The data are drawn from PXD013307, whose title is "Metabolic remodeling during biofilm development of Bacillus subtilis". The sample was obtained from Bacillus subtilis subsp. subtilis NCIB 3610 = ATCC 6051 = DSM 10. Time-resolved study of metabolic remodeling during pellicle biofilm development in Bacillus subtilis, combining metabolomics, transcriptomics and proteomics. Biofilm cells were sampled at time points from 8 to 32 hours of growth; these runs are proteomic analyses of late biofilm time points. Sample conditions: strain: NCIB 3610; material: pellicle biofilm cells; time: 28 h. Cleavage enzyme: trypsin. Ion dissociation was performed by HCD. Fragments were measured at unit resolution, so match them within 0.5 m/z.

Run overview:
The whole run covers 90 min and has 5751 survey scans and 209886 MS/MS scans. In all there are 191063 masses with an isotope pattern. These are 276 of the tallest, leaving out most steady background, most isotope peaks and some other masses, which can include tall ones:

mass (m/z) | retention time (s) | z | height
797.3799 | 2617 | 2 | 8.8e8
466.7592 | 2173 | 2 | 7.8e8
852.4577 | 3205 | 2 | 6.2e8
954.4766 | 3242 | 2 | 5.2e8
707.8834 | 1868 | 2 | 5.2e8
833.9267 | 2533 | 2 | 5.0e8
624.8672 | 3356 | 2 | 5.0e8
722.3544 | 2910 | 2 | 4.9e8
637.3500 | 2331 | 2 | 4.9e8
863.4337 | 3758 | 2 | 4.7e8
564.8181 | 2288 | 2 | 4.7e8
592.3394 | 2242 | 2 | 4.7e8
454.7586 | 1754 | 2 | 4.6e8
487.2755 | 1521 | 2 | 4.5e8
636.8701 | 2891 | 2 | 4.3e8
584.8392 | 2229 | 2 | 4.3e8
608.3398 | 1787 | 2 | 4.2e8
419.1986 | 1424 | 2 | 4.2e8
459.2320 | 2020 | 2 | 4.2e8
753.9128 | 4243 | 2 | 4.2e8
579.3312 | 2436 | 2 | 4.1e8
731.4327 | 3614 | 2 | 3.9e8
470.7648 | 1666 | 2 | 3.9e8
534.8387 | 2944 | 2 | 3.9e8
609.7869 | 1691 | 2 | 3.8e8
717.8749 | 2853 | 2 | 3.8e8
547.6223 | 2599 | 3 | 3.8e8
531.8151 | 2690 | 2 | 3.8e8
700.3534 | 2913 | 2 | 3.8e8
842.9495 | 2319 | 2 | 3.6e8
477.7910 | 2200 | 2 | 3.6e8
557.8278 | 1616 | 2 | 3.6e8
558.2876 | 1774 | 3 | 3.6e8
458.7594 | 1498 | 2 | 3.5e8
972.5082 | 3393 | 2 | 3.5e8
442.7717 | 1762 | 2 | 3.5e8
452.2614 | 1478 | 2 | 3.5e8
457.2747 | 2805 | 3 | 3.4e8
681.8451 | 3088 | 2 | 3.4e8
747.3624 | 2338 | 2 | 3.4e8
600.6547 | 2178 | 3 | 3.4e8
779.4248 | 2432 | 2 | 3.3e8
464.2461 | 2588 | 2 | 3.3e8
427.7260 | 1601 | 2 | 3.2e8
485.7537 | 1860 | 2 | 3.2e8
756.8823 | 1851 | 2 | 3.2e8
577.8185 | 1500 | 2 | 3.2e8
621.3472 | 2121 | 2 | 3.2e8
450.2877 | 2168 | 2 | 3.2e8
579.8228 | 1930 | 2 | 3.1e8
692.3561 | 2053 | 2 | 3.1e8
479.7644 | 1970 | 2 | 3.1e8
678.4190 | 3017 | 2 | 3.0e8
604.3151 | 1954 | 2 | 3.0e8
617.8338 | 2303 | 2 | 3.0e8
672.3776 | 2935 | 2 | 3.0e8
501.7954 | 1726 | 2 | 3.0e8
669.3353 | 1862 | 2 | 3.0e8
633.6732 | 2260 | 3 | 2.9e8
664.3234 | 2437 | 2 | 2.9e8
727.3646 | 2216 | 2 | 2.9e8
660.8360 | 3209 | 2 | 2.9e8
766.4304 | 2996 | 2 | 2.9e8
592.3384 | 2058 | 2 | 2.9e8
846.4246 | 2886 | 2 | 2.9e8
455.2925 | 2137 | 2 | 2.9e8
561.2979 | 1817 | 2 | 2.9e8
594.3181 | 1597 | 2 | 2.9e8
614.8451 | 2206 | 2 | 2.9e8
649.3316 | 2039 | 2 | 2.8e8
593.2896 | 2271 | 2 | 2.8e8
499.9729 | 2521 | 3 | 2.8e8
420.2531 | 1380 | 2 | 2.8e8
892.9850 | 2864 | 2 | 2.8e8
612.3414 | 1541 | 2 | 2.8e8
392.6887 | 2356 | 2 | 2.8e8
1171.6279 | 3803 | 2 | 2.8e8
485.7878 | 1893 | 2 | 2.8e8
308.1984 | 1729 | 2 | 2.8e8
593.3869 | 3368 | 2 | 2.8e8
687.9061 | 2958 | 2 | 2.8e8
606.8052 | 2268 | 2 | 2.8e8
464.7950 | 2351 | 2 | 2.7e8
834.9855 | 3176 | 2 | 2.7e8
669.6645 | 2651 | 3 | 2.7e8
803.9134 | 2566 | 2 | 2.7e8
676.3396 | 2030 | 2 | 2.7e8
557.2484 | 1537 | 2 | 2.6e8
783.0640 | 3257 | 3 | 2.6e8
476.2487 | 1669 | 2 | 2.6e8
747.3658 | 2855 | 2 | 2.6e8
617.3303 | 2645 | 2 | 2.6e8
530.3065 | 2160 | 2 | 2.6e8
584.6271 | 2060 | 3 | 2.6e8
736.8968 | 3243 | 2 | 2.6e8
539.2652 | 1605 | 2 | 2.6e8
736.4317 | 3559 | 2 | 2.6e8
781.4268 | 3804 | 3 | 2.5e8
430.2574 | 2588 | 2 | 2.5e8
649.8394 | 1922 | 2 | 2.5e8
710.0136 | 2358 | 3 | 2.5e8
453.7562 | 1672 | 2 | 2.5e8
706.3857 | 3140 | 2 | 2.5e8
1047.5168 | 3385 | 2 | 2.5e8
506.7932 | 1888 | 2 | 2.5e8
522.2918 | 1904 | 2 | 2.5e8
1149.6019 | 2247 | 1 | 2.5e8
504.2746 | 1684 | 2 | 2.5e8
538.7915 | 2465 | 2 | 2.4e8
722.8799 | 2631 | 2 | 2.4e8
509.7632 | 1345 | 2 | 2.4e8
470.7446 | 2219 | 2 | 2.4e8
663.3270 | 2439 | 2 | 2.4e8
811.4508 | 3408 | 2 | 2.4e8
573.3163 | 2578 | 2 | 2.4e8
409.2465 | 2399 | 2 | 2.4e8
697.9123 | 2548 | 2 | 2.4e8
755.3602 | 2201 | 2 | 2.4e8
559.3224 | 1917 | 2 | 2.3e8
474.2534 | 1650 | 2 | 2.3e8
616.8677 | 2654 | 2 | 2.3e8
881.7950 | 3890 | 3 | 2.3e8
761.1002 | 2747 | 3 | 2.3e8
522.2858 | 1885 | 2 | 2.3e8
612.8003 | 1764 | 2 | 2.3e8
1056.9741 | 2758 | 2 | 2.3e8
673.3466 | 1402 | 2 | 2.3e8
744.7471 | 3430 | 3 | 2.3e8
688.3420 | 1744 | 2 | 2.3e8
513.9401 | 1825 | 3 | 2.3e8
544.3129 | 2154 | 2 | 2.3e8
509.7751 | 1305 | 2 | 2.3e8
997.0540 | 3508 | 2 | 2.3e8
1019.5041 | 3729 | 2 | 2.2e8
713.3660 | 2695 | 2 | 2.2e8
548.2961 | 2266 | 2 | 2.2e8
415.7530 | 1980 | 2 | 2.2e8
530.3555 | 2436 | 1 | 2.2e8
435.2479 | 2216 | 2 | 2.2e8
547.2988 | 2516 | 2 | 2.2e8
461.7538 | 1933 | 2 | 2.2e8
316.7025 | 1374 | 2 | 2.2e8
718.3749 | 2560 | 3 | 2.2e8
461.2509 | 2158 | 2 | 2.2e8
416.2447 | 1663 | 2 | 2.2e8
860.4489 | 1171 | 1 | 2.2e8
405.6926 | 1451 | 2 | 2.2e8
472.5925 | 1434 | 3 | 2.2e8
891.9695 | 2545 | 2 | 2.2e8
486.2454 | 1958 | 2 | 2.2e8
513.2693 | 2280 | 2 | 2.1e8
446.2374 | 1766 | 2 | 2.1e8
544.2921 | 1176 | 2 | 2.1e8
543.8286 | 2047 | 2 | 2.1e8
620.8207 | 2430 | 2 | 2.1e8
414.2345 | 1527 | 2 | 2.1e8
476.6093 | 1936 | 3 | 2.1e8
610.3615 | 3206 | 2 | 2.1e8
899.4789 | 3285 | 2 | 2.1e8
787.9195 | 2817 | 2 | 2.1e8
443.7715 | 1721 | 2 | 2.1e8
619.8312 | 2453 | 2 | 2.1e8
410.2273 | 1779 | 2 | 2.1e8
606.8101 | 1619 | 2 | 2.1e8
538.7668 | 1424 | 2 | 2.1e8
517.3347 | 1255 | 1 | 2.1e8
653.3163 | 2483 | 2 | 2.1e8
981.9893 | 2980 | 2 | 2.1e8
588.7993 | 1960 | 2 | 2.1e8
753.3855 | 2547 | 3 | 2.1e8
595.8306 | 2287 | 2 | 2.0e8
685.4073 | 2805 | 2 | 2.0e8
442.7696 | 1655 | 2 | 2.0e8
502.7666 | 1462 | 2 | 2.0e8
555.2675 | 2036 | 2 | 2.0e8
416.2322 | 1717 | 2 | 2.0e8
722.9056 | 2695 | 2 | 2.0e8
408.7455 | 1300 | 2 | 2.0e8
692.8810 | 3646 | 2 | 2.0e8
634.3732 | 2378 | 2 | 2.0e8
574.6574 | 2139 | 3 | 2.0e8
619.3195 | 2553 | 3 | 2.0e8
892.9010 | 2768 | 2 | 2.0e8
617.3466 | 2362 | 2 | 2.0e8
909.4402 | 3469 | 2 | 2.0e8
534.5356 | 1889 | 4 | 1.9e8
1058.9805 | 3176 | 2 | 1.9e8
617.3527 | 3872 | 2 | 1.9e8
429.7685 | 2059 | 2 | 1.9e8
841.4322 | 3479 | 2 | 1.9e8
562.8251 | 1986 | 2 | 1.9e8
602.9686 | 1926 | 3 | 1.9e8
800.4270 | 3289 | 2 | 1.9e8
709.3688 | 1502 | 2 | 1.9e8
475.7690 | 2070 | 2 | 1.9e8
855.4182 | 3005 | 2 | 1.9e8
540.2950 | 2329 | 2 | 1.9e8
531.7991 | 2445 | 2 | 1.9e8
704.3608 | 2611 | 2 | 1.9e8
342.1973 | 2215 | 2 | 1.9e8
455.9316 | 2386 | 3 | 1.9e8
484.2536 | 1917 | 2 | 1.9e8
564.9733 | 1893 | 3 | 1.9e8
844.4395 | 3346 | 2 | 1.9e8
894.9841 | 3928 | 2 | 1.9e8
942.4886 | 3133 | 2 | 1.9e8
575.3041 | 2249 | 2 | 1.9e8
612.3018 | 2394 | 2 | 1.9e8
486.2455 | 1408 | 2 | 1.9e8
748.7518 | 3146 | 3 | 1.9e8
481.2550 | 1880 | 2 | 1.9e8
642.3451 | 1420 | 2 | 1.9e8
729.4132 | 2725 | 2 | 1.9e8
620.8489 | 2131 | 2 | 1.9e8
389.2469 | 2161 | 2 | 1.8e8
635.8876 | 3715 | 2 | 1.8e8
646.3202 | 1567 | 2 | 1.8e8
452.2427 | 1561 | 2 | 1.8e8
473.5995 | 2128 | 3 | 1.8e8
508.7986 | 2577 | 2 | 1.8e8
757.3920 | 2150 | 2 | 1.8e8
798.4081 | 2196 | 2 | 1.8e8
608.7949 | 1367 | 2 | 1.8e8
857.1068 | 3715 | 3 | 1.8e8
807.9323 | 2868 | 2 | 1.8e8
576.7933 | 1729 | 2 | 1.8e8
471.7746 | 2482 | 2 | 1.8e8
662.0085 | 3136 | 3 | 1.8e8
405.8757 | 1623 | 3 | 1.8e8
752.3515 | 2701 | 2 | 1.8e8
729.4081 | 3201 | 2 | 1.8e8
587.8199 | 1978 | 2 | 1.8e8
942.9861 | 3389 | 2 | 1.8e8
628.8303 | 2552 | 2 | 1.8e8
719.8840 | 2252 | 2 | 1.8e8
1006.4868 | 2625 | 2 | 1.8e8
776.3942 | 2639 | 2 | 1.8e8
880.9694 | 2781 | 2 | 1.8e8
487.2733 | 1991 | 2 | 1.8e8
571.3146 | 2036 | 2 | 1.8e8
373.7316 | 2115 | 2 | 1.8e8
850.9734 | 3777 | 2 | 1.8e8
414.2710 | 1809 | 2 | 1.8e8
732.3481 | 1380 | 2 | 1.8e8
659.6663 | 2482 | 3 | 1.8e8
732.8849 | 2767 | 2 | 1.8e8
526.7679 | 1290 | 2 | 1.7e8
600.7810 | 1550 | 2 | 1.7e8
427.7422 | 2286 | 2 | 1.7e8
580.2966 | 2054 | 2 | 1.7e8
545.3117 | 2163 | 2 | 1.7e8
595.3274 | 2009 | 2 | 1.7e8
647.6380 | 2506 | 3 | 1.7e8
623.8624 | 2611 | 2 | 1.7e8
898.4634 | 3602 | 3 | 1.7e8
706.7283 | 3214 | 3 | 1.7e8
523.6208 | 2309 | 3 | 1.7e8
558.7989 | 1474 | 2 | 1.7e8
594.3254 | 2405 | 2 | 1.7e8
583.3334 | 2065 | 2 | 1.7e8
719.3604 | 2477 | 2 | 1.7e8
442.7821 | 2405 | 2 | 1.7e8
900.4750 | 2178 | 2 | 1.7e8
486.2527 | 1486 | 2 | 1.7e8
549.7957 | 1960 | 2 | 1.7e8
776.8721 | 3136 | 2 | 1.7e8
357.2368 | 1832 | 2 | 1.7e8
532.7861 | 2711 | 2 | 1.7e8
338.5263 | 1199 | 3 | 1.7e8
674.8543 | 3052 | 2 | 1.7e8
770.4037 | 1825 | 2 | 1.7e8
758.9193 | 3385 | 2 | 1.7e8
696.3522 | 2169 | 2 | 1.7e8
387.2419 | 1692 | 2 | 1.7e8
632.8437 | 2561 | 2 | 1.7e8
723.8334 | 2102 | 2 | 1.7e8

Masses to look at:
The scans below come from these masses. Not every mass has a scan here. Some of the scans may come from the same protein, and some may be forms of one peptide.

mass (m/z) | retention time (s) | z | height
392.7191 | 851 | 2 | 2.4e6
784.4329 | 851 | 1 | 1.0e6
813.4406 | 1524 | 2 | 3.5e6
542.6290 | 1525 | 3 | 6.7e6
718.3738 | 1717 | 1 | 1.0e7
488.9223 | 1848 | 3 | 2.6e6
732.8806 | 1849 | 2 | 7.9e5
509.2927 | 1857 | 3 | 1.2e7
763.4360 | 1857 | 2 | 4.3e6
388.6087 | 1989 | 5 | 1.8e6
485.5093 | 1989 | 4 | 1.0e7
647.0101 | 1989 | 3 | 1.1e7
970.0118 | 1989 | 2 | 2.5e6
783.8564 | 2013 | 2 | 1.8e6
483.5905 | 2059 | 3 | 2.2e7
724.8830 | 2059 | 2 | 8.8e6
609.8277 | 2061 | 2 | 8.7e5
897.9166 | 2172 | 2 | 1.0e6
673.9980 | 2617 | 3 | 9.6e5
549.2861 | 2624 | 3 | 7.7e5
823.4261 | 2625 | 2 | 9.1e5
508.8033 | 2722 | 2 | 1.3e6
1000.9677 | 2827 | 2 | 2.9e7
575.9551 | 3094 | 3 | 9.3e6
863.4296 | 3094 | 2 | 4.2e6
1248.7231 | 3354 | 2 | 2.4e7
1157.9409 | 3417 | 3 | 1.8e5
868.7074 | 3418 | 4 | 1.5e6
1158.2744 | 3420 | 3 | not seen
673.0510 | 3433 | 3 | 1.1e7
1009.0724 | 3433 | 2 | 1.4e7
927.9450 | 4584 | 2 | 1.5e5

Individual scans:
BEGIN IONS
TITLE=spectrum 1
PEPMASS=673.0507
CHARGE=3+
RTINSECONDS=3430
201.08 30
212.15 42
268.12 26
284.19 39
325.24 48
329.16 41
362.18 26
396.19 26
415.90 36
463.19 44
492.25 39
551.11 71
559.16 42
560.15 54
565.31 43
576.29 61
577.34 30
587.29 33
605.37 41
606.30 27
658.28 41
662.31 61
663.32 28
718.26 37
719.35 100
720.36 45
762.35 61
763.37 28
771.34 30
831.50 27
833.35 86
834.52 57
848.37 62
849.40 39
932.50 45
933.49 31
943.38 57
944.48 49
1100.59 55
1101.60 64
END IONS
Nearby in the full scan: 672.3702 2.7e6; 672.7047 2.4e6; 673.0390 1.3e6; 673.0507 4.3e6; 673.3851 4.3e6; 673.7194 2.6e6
What it could be:
- SLQYLLAQPAVASVITGASK (confidence 0.99)
From: Uncharacterized oxidoreductase YqkF (yqkF, P54569)
Labelled peaks: 201.08 is b2+, 329.16 is b3+, 362.18 is y4+, 463.19 is y5+, 492.25 is b4+, 551.11 is y12++, 576.29 is y6+, 577.34 is y6+ 13C, 587.29 is b5-H2O+, 605.37 is b5+, 718.26 is b6+, 762.35 is y8+, 833.35 is y9+, 834.52 is y9+ 13C, 932.50 is y10+, 933.49 is y10+ 13C, 1100.59 is y12+

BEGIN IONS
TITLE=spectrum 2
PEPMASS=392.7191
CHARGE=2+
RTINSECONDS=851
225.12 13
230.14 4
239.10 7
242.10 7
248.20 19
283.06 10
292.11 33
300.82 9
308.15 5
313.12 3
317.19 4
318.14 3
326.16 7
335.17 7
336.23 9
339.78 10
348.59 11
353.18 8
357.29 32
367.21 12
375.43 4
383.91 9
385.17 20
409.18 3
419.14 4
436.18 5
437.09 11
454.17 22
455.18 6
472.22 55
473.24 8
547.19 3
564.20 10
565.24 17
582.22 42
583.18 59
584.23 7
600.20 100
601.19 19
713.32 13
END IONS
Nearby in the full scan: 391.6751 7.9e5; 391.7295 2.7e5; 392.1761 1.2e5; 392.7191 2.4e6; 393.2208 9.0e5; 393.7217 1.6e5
What it could be:
- ALQSHTK (confidence 0.95)
From: Uncharacterized oxidoreductase YqkF (yqkF, P54569)
Labelled peaks: 230.14 is y2-H2O+, 248.20 is y2+, 300.82 is y5++, 313.12 is b3+, 357.29 is y6++, 367.21 is y3-H2O+, 383.91 is p-H2O++, 385.17 is y3+, 454.17 is y4-H2O+, 472.22 is y4+, 473.24 is y4+ 13C, 600.20 is y5+, 601.19 is y5+ 13C, 713.32 is y6+

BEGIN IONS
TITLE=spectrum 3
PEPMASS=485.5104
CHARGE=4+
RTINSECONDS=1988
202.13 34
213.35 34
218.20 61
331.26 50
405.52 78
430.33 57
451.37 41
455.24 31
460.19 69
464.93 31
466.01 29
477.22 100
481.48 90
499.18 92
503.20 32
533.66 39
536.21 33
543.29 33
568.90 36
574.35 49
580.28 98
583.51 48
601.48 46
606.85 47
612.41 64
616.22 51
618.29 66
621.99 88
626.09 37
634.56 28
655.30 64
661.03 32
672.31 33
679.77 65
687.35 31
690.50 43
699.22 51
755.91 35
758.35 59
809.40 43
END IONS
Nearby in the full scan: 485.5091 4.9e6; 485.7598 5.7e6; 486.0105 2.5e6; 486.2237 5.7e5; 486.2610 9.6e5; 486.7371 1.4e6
What it could be:
- SNNEHGVAHAIHELVLAK (confidence 0.99)
From: Putative phosphatase YxeH (yxeH, P54947)
Labelled peaks: 202.13 is b2+, 218.20 is y2+, 331.26 is y3+, 430.33 is y4+, 543.29 is y5+, 601.48 is y11++, 634.56 is b12++, 672.31 is y6+, 679.77 is y13++, 809.40 is b8+

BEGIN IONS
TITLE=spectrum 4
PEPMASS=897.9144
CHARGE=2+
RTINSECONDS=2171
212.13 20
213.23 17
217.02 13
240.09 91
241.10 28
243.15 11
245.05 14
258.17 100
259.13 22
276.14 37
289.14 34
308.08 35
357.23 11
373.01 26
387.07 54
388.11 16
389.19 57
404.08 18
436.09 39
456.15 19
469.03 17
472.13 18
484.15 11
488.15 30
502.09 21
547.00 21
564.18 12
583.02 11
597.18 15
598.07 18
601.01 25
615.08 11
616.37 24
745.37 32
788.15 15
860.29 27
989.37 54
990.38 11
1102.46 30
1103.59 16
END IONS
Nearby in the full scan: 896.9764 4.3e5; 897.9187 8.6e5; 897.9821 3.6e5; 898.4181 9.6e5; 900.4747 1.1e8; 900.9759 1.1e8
What it could be:
- EQFC[+57.0215]QLEDEQVIEK (confidence 0.99)
From: RNA polymerase sigma-H factor (sigH, P17869)
Labelled peaks: 240.09 is b2-H2O+, 258.17 is b2+, 276.14 is y2+, 387.07 is b3-H2O+, 389.19 is y3+, 488.15 is y4+, 547.00 is b4-H2O+, 616.37 is y5+, 745.37 is y6+, 788.15 is b6-H2O+, 860.29 is y7+, 989.37 is y8+, 990.38 is y8+ 13C, 1102.46 is y9+, 1103.59 is y9+ 13C

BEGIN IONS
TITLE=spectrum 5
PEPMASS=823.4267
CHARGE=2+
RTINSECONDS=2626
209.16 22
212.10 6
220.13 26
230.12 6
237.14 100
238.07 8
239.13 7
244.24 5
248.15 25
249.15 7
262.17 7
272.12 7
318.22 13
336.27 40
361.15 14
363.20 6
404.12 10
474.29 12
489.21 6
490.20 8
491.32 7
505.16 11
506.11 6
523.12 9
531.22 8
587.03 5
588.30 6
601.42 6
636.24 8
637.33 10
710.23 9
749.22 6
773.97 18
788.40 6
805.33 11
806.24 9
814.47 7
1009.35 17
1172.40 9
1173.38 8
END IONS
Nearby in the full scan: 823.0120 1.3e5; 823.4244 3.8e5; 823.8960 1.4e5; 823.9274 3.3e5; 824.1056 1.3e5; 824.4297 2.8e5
What it could be:
- VHVGDSDALDYLITK (confidence 0.99)
From: RNA polymerase sigma-H factor (sigH, P17869)
Labelled peaks: 209.16 is a2+, 230.12 is y2-H2O+, 237.14 is b2+, 248.15 is y2+, 318.22 is b3-H2O+, 336.27 is b3+, 361.15 is y3+, 474.29 is y4+, 490.20 is b5-H2O+, 505.16 is b10++, 637.33 is y5+, 710.23 is b7+, 773.97 is y14++, 814.47 is p-H2O++, 1009.35 is b10+, 1172.40 is b11+, 1173.38 is b11+ 13C

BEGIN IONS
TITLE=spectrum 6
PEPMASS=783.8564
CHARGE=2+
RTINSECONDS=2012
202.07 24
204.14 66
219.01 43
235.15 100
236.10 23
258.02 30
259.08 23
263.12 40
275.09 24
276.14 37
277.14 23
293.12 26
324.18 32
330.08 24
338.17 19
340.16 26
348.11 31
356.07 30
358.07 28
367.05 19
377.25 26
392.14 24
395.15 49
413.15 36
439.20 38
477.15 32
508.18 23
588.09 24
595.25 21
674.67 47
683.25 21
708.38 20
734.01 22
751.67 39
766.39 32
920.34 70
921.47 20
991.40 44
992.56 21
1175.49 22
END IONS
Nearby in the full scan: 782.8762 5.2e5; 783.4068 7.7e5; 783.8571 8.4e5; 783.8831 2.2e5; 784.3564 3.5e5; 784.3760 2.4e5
What it could be:
- AM[+15.9949]EEVAPDLSMTEK (confidence 0.99)
From: Uncharacterized oxidoreductase YqkF (yqkF, P54569)
Labelled peaks: 219.01 is b2+, 276.14 is y2+, 330.08 is b3-H2O+, 348.11 is b3+, 377.25 is y3+, 477.15 is b4+, 508.18 is y4+, 595.25 is y5+, 674.67 is y12++, 708.38 is y6+, 920.34 is y8+, 921.47 is y8+ 13C, 991.40 is y9+, 992.56 is y9+ 13C

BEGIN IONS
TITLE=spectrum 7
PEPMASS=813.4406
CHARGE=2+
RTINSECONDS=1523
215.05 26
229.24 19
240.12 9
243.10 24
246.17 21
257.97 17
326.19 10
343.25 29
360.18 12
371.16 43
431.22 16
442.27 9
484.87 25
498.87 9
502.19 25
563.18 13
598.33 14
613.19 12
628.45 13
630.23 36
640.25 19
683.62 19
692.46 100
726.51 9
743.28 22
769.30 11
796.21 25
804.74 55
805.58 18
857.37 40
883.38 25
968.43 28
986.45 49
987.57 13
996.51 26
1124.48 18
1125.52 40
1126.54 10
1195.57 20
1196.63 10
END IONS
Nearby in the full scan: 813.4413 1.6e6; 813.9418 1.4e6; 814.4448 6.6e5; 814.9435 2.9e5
What it could be:
- IEQLRENIQAANAR (confidence 0.99)
From: Uncharacterized oxidoreductase YqkF (yqkF, P54569)
Labelled peaks: 215.05 is a2+, 243.10 is b2+, 246.17 is y2+, 343.25 is a3+ or y3-NH3+, 360.18 is y3+, 371.16 is b3+, 431.22 is y4+, 442.27 is b7++, 484.87 is y9-H2O++, 498.87 is b8++, 502.19 is y5+, 598.33 is b10++, 613.19 is y6-NH3+, 628.45 is y11++, 630.23 is y6+, 640.25 is b5+, 692.46 is y12++, 743.28 is y7+, 769.30 is b6+, 804.74 is p-H2O++, 857.37 is y8+, 883.38 is b7+, 968.43 is y9-H2O+, 986.45 is y9+, 987.57 is y9+ 13C, 996.51 is b8+, 1124.48 is b9+ or y10-H2O+, 1125.52 is y10-NH3+, 1126.54 is y10-NH3+ 13C, 1195.57 is b10+, 1196.63 is b10+ 13C

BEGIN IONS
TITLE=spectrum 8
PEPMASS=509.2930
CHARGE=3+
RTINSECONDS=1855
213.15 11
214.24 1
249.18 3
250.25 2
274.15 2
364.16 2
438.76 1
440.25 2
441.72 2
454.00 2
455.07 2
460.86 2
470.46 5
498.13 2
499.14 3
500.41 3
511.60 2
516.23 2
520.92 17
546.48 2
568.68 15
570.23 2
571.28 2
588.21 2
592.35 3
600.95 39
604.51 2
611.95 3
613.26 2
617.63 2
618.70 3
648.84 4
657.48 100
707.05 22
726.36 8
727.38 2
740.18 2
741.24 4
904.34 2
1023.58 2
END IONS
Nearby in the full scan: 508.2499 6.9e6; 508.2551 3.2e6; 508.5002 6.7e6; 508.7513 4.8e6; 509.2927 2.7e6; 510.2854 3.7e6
What it could be:
- IVLC[+57.0215]TGRPIGGVQR (confidence 0.99)
From: Putative phosphatase YxeH (yxeH, P54947)
Labelled peaks: 213.15 is b2+, 470.46 is y9++, 499.14 is y5-NH3+, 516.23 is y5+, 520.92 is y10++, 600.95 is y11++, 657.48 is y12++, 707.05 is y13++, 726.36 is y7+, 727.38 is y7+ 13C

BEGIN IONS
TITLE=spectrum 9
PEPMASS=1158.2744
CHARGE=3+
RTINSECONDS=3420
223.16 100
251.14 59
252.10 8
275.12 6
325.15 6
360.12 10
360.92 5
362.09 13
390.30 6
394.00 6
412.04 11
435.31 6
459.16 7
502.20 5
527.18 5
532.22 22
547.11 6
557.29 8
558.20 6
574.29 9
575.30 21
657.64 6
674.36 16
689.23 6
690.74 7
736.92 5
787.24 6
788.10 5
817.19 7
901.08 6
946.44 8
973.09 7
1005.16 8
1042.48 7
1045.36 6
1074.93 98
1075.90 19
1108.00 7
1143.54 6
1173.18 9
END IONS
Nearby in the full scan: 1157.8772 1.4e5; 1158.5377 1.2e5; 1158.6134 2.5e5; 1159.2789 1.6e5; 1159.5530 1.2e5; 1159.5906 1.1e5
What it could be:
- HIPLNSYVSLDKPIFDEESDRTLLDVISGAK with an M+1 precursor (confidence 0.90)
From: a variant or close relative of RNA polymerase sigma-H factor (sigH, P17869)
Labelled peaks: 223.16 is a2+, 251.14 is b2+, 275.12 is y3+, 362.09 is y4+, 574.29 is y6+, 575.30 is b5+, 689.23 is y7+, 1074.93 is y29+++, 1108.00 is y20-H2O++

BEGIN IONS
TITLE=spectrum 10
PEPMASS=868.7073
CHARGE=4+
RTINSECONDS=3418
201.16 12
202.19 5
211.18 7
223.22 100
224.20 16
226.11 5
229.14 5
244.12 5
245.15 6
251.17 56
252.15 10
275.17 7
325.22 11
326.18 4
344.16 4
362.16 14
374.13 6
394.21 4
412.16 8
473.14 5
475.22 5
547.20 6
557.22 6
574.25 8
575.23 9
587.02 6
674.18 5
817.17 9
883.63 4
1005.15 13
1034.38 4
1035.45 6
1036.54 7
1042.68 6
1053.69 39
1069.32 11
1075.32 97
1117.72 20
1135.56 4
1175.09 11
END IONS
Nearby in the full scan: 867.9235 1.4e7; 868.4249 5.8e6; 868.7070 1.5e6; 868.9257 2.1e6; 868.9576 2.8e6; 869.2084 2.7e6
What it could be:
- HIPLNSYVSLDKPIFDEESDRTLLDVISGAK (confidence 0.90)
From: a variant or close relative of RNA polymerase sigma-H factor (sigH, P17869)
Labelled peaks: 201.16 is y2-NH3+, 223.22 is a2+, 251.17 is b2+, 275.17 is y3+, 344.16 is y4-H2O+, 362.16 is y4+, 475.22 is y5+, 574.25 is y6+, 575.23 is b5+, 587.02 is y11++, 817.17 is y15++, 1175.09 is y21++

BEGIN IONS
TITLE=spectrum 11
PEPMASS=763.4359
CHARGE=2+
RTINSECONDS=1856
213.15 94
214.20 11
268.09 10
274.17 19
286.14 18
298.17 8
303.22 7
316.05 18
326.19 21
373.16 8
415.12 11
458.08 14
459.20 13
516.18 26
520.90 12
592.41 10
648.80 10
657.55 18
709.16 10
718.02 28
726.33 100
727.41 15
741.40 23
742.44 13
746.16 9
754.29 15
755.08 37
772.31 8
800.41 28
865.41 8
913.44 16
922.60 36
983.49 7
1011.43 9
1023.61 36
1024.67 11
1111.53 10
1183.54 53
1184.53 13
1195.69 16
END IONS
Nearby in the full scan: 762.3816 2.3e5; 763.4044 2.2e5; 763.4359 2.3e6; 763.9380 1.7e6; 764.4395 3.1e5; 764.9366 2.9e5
Same neutral mass as scan 8, in a different charge state and at about the same time. Recurring here: that scan's b2+, y5+, y7+, y10++ and y12++.
What it could be:
- IVLC[+57.0215]TGRPIGGVQR (confidence 0.99)
From: Putative phosphatase YxeH (yxeH, P54947)
Labelled peaks: 213.15 is b2+, 286.14 is y2-NH3+, 298.17 is a3+, 303.22 is y2+, 326.19 is b3+, 459.20 is y4+, 516.18 is y5+, 520.90 is y10++, 657.55 is y12++, 726.33 is y7+, 727.41 is y7+ 13C, 754.29 is p-H2O++, 772.31 is a7+, 800.41 is b7+, 865.41 is y8-NH3+, 1183.54 is y11-NH3+, 1184.53 is y11-NH3+ 13C, 1195.69 is a12+

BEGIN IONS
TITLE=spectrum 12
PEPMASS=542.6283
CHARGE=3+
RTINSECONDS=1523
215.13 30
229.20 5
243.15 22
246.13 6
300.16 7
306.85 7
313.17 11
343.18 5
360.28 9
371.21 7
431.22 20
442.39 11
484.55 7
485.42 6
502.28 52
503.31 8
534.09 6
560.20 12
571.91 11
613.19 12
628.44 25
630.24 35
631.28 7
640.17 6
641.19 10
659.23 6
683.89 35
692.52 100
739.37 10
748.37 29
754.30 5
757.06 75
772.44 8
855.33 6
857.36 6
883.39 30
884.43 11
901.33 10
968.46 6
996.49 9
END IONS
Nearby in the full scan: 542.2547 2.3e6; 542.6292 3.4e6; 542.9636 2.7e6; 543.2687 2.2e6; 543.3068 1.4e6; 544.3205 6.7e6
Same neutral mass as scan 7, in a different charge state and at about the same time. Recurring here: scan 7's y2+, y3+, y4+, y5+, y6+, y8+, y11++ and y12++.
What it could be:
- IEQLRENIQAANAR (confidence 0.99)
From: Uncharacterized oxidoreductase YqkF (yqkF, P54569)
Labelled peaks: 215.13 is a2+, 229.20 is y2-NH3+, 243.15 is b2+, 246.13 is y2+, 360.28 is y3+, 371.21 is b3+, 431.22 is y4+, 442.39 is b7++, 502.28 is y5+, 503.31 is y5+ 13C, 571.91 is y10++, 628.44 is y11++, 630.24 is y6+, 631.28 is y6+ 13C, 692.52 is y12++, 748.37 is y13-NH3++ or y13-H2O++, 757.06 is y13++, 857.36 is y8+, 883.39 is b7+, 884.43 is b7+ 13C, 968.46 is y9-H2O+, 996.49 is b8+

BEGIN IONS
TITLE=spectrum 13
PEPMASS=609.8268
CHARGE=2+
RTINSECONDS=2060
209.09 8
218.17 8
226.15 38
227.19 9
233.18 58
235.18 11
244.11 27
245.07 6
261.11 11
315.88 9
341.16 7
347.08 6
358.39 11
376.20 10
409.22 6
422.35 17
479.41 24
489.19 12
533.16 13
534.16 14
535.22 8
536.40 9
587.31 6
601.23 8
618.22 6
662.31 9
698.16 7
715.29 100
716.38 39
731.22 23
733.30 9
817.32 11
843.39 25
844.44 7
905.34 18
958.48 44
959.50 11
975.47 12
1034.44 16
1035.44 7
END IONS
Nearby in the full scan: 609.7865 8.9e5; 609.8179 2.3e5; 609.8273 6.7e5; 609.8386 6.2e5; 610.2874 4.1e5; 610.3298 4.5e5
What it could be:
- FIDKPENLSR (confidence 0.99)
From: Putative phosphatase YxeH (yxeH, P54947)
Labelled peaks: 233.18 is a2+, 244.11 is y2-H2O+ or b2-NH3+, 261.11 is b2+, 358.39 is y6++, 376.20 is b3+, 422.35 is y7++, 489.19 is y4+, 536.40 is y9++, 618.22 is y5+, 698.16 is y6-NH3+, 715.29 is y6+, 716.38 is y6+ 13C, 843.39 is y7+, 958.48 is y8+, 959.50 is y8+ 13C

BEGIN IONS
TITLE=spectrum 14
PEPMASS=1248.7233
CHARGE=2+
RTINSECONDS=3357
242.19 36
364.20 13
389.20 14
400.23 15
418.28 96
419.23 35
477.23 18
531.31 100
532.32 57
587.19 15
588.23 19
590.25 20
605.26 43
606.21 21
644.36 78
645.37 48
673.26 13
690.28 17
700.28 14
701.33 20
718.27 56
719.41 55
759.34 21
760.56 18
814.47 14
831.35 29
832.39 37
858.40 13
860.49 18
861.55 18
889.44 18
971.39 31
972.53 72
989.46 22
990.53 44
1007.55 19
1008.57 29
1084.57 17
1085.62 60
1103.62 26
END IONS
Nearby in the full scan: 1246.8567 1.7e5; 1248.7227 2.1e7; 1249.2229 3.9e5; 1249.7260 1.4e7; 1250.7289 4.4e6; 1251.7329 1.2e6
What it could be:
- IIHIKLLEYIGTASIAASDLVQK (confidence 0.40)
From: Uncharacterized protein (B4122_1393, A0AAP1E4Q1), if the peptide is right
Labelled peaks: 364.20 is b3+, 477.23 is b4+, 587.19 is b5-H2O+, 588.23 is b5-NH3+, 605.26 is b5+, 606.21 is b5+ 13C, 690.28 is a6+, 700.28 is b6-H2O+, 701.33 is b6-NH3+, 718.27 is b6+, 814.47 is b7-NH3+, 831.35 is y8+ or b7+

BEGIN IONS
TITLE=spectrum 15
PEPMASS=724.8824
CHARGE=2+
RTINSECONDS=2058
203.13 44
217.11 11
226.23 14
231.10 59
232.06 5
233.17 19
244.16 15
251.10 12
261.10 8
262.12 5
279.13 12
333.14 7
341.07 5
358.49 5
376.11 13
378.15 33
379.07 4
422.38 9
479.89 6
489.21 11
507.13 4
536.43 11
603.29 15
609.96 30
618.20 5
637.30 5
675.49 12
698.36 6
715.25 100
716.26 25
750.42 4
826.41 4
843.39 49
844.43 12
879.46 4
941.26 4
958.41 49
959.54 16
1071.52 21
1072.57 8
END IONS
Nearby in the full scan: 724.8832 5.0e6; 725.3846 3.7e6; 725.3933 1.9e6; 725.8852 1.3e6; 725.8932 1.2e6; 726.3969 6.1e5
Against scan 13, this peptide measures about 230.11 Da heavier. The two peak together, so the shorter may have broken off the longer in the ion source. The peaks in common include that scan's y4+, y5+, y6+, y7+, y7++, y8+ and y9++.
What it could be:
- VMFIDKPENLSR (confidence 0.99)
From: Putative phosphatase YxeH (yxeH, P54947)
Labelled peaks: 203.13 is a2+, 231.10 is b2+, 244.16 is y2-H2O+, 262.12 is y2+, 378.15 is b3+, 379.07 is b3+ 13C, 422.38 is y7++, 479.89 is y8++, 489.21 is y4+, 536.43 is y9++, 609.96 is y10++, 618.20 is y5+, 675.49 is y11++, 698.36 is y6-NH3+, 715.25 is y6+, 716.26 is y6+ 13C, 826.41 is y7-NH3+, 843.39 is y7+, 844.43 is y7+ 13C, 958.41 is y8+, 959.54 is y8+ 13C, 1071.52 is y9+, 1072.57 is y9+ 13C

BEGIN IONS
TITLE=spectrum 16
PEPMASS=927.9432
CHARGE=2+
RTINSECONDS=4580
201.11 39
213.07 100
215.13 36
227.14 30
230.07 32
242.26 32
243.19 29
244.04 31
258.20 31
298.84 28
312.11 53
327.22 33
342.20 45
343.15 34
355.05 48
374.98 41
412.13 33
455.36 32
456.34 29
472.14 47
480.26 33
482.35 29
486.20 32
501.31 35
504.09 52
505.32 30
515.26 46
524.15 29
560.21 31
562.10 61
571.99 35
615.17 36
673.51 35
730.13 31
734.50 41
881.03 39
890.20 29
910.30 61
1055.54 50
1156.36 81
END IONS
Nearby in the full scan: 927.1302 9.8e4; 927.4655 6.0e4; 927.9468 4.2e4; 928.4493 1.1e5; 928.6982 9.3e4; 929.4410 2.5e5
What it could be: not identified

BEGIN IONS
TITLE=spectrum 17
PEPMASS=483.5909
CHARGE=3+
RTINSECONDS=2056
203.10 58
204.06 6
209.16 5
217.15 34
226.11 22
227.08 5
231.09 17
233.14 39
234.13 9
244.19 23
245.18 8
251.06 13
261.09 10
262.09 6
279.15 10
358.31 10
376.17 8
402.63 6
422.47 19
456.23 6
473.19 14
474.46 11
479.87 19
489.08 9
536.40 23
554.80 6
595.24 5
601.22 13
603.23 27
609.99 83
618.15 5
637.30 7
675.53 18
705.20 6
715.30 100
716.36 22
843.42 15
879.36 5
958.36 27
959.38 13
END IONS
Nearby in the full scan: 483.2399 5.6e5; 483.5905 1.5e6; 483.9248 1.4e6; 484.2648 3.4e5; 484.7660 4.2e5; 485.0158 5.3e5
Same neutral mass as scan 15, in a different charge state and at about the same time. Recurring here: scan 15's y6+, y7+, y7++, y8+, y8++, y9++, y10++ and y11++.
What it could be:
- VMFIDKPENLSR (confidence 0.99)
From: Putative phosphatase YxeH (yxeH, P54947)
Labelled peaks: 203.10 is a2+, 231.09 is b2+, 244.19 is y2-H2O+, 358.31 is y6++, 422.47 is y7++, 473.19 is b4-H2O+, 479.87 is y8++, 489.08 is y4+, 536.40 is y9++, 609.99 is y10++, 618.15 is y5+, 675.53 is y11++, 715.30 is y6+, 716.36 is y6+ 13C, 843.42 is y7+, 958.36 is y8+, 959.38 is y8+ 13C

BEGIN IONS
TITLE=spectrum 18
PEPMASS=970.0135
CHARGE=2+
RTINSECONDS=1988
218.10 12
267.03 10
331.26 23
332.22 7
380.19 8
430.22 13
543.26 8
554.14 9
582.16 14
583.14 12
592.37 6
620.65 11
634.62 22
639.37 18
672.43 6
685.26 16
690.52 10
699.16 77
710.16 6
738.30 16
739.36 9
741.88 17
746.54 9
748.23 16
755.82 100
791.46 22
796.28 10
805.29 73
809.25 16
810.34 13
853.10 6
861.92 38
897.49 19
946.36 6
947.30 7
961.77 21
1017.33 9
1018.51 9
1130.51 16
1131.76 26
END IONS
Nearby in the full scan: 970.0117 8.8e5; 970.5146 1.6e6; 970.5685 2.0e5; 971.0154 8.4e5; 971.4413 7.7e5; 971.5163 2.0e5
Same neutral mass as scan 3, at another charge and at about the same time. Shared peaks include that scan's b8+, y2+, y3+, y4+, y5+ and y6+.
What it could be:
- SNNEHGVAHAIHELVLAK (confidence 0.99)
From: Putative phosphatase YxeH (yxeH, P54947)
Labelled peaks: 218.10 is y2+, 331.26 is y3+, 430.22 is y4+, 543.26 is y5+, 554.14 is a5+, 582.16 is b5+, 592.37 is y11-H2O++, 639.37 is b6+, 672.43 is y6+, 699.16 is b13++, 710.16 is a7+, 738.30 is b7+, 739.36 is b7+ 13C, 755.82 is b14++, 791.46 is y7-H2O+, 805.29 is b15++, 809.25 is b8+, 861.92 is b16++, 946.36 is b9+, 1017.33 is b10+, 1130.51 is b11+

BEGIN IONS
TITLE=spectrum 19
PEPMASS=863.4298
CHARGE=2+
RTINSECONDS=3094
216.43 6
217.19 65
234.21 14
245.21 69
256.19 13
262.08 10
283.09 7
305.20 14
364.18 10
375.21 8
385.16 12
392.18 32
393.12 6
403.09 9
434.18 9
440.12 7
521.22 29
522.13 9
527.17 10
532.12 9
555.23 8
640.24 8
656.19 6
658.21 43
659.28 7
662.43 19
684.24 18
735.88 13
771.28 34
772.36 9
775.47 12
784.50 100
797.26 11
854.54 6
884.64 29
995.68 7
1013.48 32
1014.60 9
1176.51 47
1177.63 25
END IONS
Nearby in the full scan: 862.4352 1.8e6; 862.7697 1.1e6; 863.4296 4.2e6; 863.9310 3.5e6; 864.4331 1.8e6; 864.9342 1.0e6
What it could be:
- SAPFFYEILHSEASK (confidence 0.99)
From: Putative phosphatase YxeH (yxeH, P54947)
Labelled peaks: 234.21 is y2+, 256.19 is b3+, 305.20 is y3+, 375.21 is a4+, 385.16 is b4-H2O+, 403.09 is b4+, 434.18 is y4+, 521.22 is y5+, 522.13 is y5+ 13C, 532.12 is b5-H2O+, 640.24 is y6-H2O+, 658.21 is y6+, 659.28 is y6+ 13C, 662.43 is y11++, 735.88 is y12++, 771.28 is y7+, 772.36 is y7+ 13C, 775.47 is y13-H2O++, 784.50 is y13++, 854.54 is p-H2O++, 884.64 is y8+, 995.68 is y9-H2O+, 1013.48 is y9+, 1014.60 is y9+ 13C, 1176.51 is y10+, 1177.63 is y10+ 13C

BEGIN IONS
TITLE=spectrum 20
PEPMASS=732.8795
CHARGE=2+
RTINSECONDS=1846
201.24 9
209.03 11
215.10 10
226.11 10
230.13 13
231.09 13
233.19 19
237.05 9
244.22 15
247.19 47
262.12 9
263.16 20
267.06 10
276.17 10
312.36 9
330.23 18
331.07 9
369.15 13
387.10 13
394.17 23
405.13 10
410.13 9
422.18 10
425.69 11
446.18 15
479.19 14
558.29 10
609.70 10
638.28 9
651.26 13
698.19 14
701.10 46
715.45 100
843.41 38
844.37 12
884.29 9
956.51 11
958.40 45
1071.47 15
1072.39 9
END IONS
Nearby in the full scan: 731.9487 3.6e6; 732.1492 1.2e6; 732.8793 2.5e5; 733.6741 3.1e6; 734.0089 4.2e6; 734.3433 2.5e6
Relative to scan 17, this peptide measures about 15.99 Da heavier. Shared peaks include that scan's y6+, y7+, y7++, y8+ and y10++. Shifted by that mass: scan 17's b2+ to 247.19.
What it could be:
- VM[+15.9949]FIDKPENLSR (confidence 0.99)
From: Putative phosphatase YxeH (yxeH, P54947)
Labelled peaks: 247.19 is b2+, 262.12 is y2+, 394.17 is b3+, 422.18 is y7++, 479.19 is a4+, 609.70 is y10++, 715.45 is y6+, 843.41 is y7+, 844.37 is y7+ 13C, 958.40 is y8+, 1071.47 is y9+

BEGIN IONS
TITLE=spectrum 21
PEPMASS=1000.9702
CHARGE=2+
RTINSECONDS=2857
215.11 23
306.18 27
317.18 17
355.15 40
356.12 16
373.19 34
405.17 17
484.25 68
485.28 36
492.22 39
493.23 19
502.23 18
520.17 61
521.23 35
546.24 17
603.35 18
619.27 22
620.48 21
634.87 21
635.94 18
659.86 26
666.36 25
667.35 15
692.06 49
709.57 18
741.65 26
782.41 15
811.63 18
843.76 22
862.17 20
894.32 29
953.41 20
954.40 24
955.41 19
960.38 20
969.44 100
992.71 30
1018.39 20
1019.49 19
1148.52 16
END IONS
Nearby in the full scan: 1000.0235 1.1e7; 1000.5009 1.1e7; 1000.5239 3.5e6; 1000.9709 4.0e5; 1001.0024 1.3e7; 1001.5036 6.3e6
What it could be: not identified

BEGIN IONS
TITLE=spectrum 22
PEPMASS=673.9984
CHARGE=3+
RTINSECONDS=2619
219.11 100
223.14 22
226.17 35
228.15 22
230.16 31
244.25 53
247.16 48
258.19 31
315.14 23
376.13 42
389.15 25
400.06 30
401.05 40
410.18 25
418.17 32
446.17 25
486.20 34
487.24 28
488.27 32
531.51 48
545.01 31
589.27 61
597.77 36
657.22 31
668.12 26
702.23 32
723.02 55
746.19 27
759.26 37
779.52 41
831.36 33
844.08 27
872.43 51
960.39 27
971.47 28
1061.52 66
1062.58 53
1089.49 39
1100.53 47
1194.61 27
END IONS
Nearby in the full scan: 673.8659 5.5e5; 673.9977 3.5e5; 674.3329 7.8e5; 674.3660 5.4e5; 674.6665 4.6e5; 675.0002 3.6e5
What it could be:
- QNGYLSYSFEELTNARK (confidence 0.99)
From: Uncharacterized oxidoreductase YqkF (yqkF, P54569)
Labelled peaks: 315.14 is y8-H2O+++ or y8-NH3+++, 446.17 is b4-NH3+, 488.27 is y4+, 589.27 is y5+, 597.77 is y10++, 668.12 is p-H2O+++, 702.23 is y6+, 723.02 is y12++, 779.52 is y13++, 831.36 is y7+, 960.39 is y8+, 1194.61 is y10+

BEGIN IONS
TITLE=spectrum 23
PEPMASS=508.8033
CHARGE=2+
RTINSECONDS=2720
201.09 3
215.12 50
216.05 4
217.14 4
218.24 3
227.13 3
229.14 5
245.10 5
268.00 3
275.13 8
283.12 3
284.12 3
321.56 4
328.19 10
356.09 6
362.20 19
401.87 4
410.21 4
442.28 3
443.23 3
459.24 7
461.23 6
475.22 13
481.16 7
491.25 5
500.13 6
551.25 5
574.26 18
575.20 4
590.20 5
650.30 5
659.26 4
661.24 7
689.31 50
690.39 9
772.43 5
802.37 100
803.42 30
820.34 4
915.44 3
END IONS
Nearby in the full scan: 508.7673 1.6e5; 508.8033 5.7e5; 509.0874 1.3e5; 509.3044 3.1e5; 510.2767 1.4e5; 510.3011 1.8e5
Compared with scan 10, this peptide measures about 2455.21 Da lighter. Recurring here: that scan's y3+, y4+, y5+ and y6+.
What it could be:
- TLLDVISGAK (confidence 0.99)
From: RNA polymerase sigma-H factor (sigH, P17869)
Labelled peaks: 201.09 is y2-NH3+, 215.12 is b2+, 275.13 is y3+, 328.19 is b3+, 362.20 is y4+, 401.87 is y8++, 443.23 is b4+, 475.22 is y5+, 574.26 is y6+, 575.20 is y6+ 13C, 689.31 is y7+, 690.39 is y7+ 13C, 802.37 is y8+, 803.42 is y8+ 13C, 915.44 is y9+

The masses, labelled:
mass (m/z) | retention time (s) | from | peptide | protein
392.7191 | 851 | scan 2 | ALQSHTK | yqkF
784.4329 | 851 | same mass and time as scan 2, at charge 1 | ALQSHTK | yqkF
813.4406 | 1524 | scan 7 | IEQLRENIQAANAR | yqkF
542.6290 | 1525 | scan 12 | IEQLRENIQAANAR | yqkF
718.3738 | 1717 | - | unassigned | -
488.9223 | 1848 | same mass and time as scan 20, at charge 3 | VM[+15.9949]FIDKPENLSR | yxeH
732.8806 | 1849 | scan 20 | VM[+15.9949]FIDKPENLSR | yxeH
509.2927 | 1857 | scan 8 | IVLC[+57.0215]TGRPIGGVQR | yxeH
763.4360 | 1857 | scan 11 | IVLC[+57.0215]TGRPIGGVQR | yxeH
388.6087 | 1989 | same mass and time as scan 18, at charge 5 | SNNEHGVAHAIHELVLAK | yxeH
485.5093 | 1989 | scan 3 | SNNEHGVAHAIHELVLAK | yxeH
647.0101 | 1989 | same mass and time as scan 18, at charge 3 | SNNEHGVAHAIHELVLAK | yxeH
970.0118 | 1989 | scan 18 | SNNEHGVAHAIHELVLAK | yxeH
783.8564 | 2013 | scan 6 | AM[+15.9949]EEVAPDLSMTEK | yqkF
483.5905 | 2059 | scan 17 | VMFIDKPENLSR | yxeH
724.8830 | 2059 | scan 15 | VMFIDKPENLSR | yxeH
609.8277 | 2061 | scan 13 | FIDKPENLSR | yxeH
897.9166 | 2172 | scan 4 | EQFC[+57.0215]QLEDEQVIEK | sigH
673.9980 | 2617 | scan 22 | QNGYLSYSFEELTNARK | yqkF
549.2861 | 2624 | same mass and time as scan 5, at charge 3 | VHVGDSDALDYLITK | sigH
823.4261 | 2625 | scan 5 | VHVGDSDALDYLITK | sigH
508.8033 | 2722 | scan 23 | TLLDVISGAK | sigH
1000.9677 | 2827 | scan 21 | unassigned | -
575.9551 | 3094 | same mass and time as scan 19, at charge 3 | SAPFFYEILHSEASK | yxeH
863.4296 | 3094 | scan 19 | SAPFFYEILHSEASK | yxeH
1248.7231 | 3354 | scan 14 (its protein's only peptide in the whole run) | IIHIKLLEYIGTASIAASDLVQK (only a guess) | Uncharacterized protein (A0AAP1E4Q1), if the peptide is right (rests on one peptide)
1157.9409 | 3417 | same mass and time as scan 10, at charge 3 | HIPLNSYVSLDKPIFDEESDRTLLDVISGAK | a variant or close relative of sigH
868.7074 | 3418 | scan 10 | HIPLNSYVSLDKPIFDEESDRTLLDVISGAK | a variant or close relative of sigH
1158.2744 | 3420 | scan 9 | HIPLNSYVSLDKPIFDEESDRTLLDVISGAK with an M+1 precursor | a variant or close relative of sigH
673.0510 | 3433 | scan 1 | SLQYLLAQPAVASVITGASK | yqkF
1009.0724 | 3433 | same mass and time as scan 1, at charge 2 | SLQYLLAQPAVASVITGASK | yqkF
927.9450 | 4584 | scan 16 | unassigned | -

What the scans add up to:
- Scans 1, 2, 6, 7, 12 and 22: 5 peptides of Uncharacterized oxidoreductase YqkF (yqkF, P54569). These scans cover residues 218-282 and 291-297 of its 306 residues.
- Scans 3, 8, 11, 13, 15, 17, 18, 19 and 20: 5 peptides of Putative phosphatase YxeH (yxeH, P54947). These scans cover residues 38-51, 153-164, 182-196 and 253-270 of its 270 residues.
- Scans 4, 5, 9, 10 and 23: 4 peptides of RNA polymerase sigma-H factor (sigH, P17869) or of its close relatives.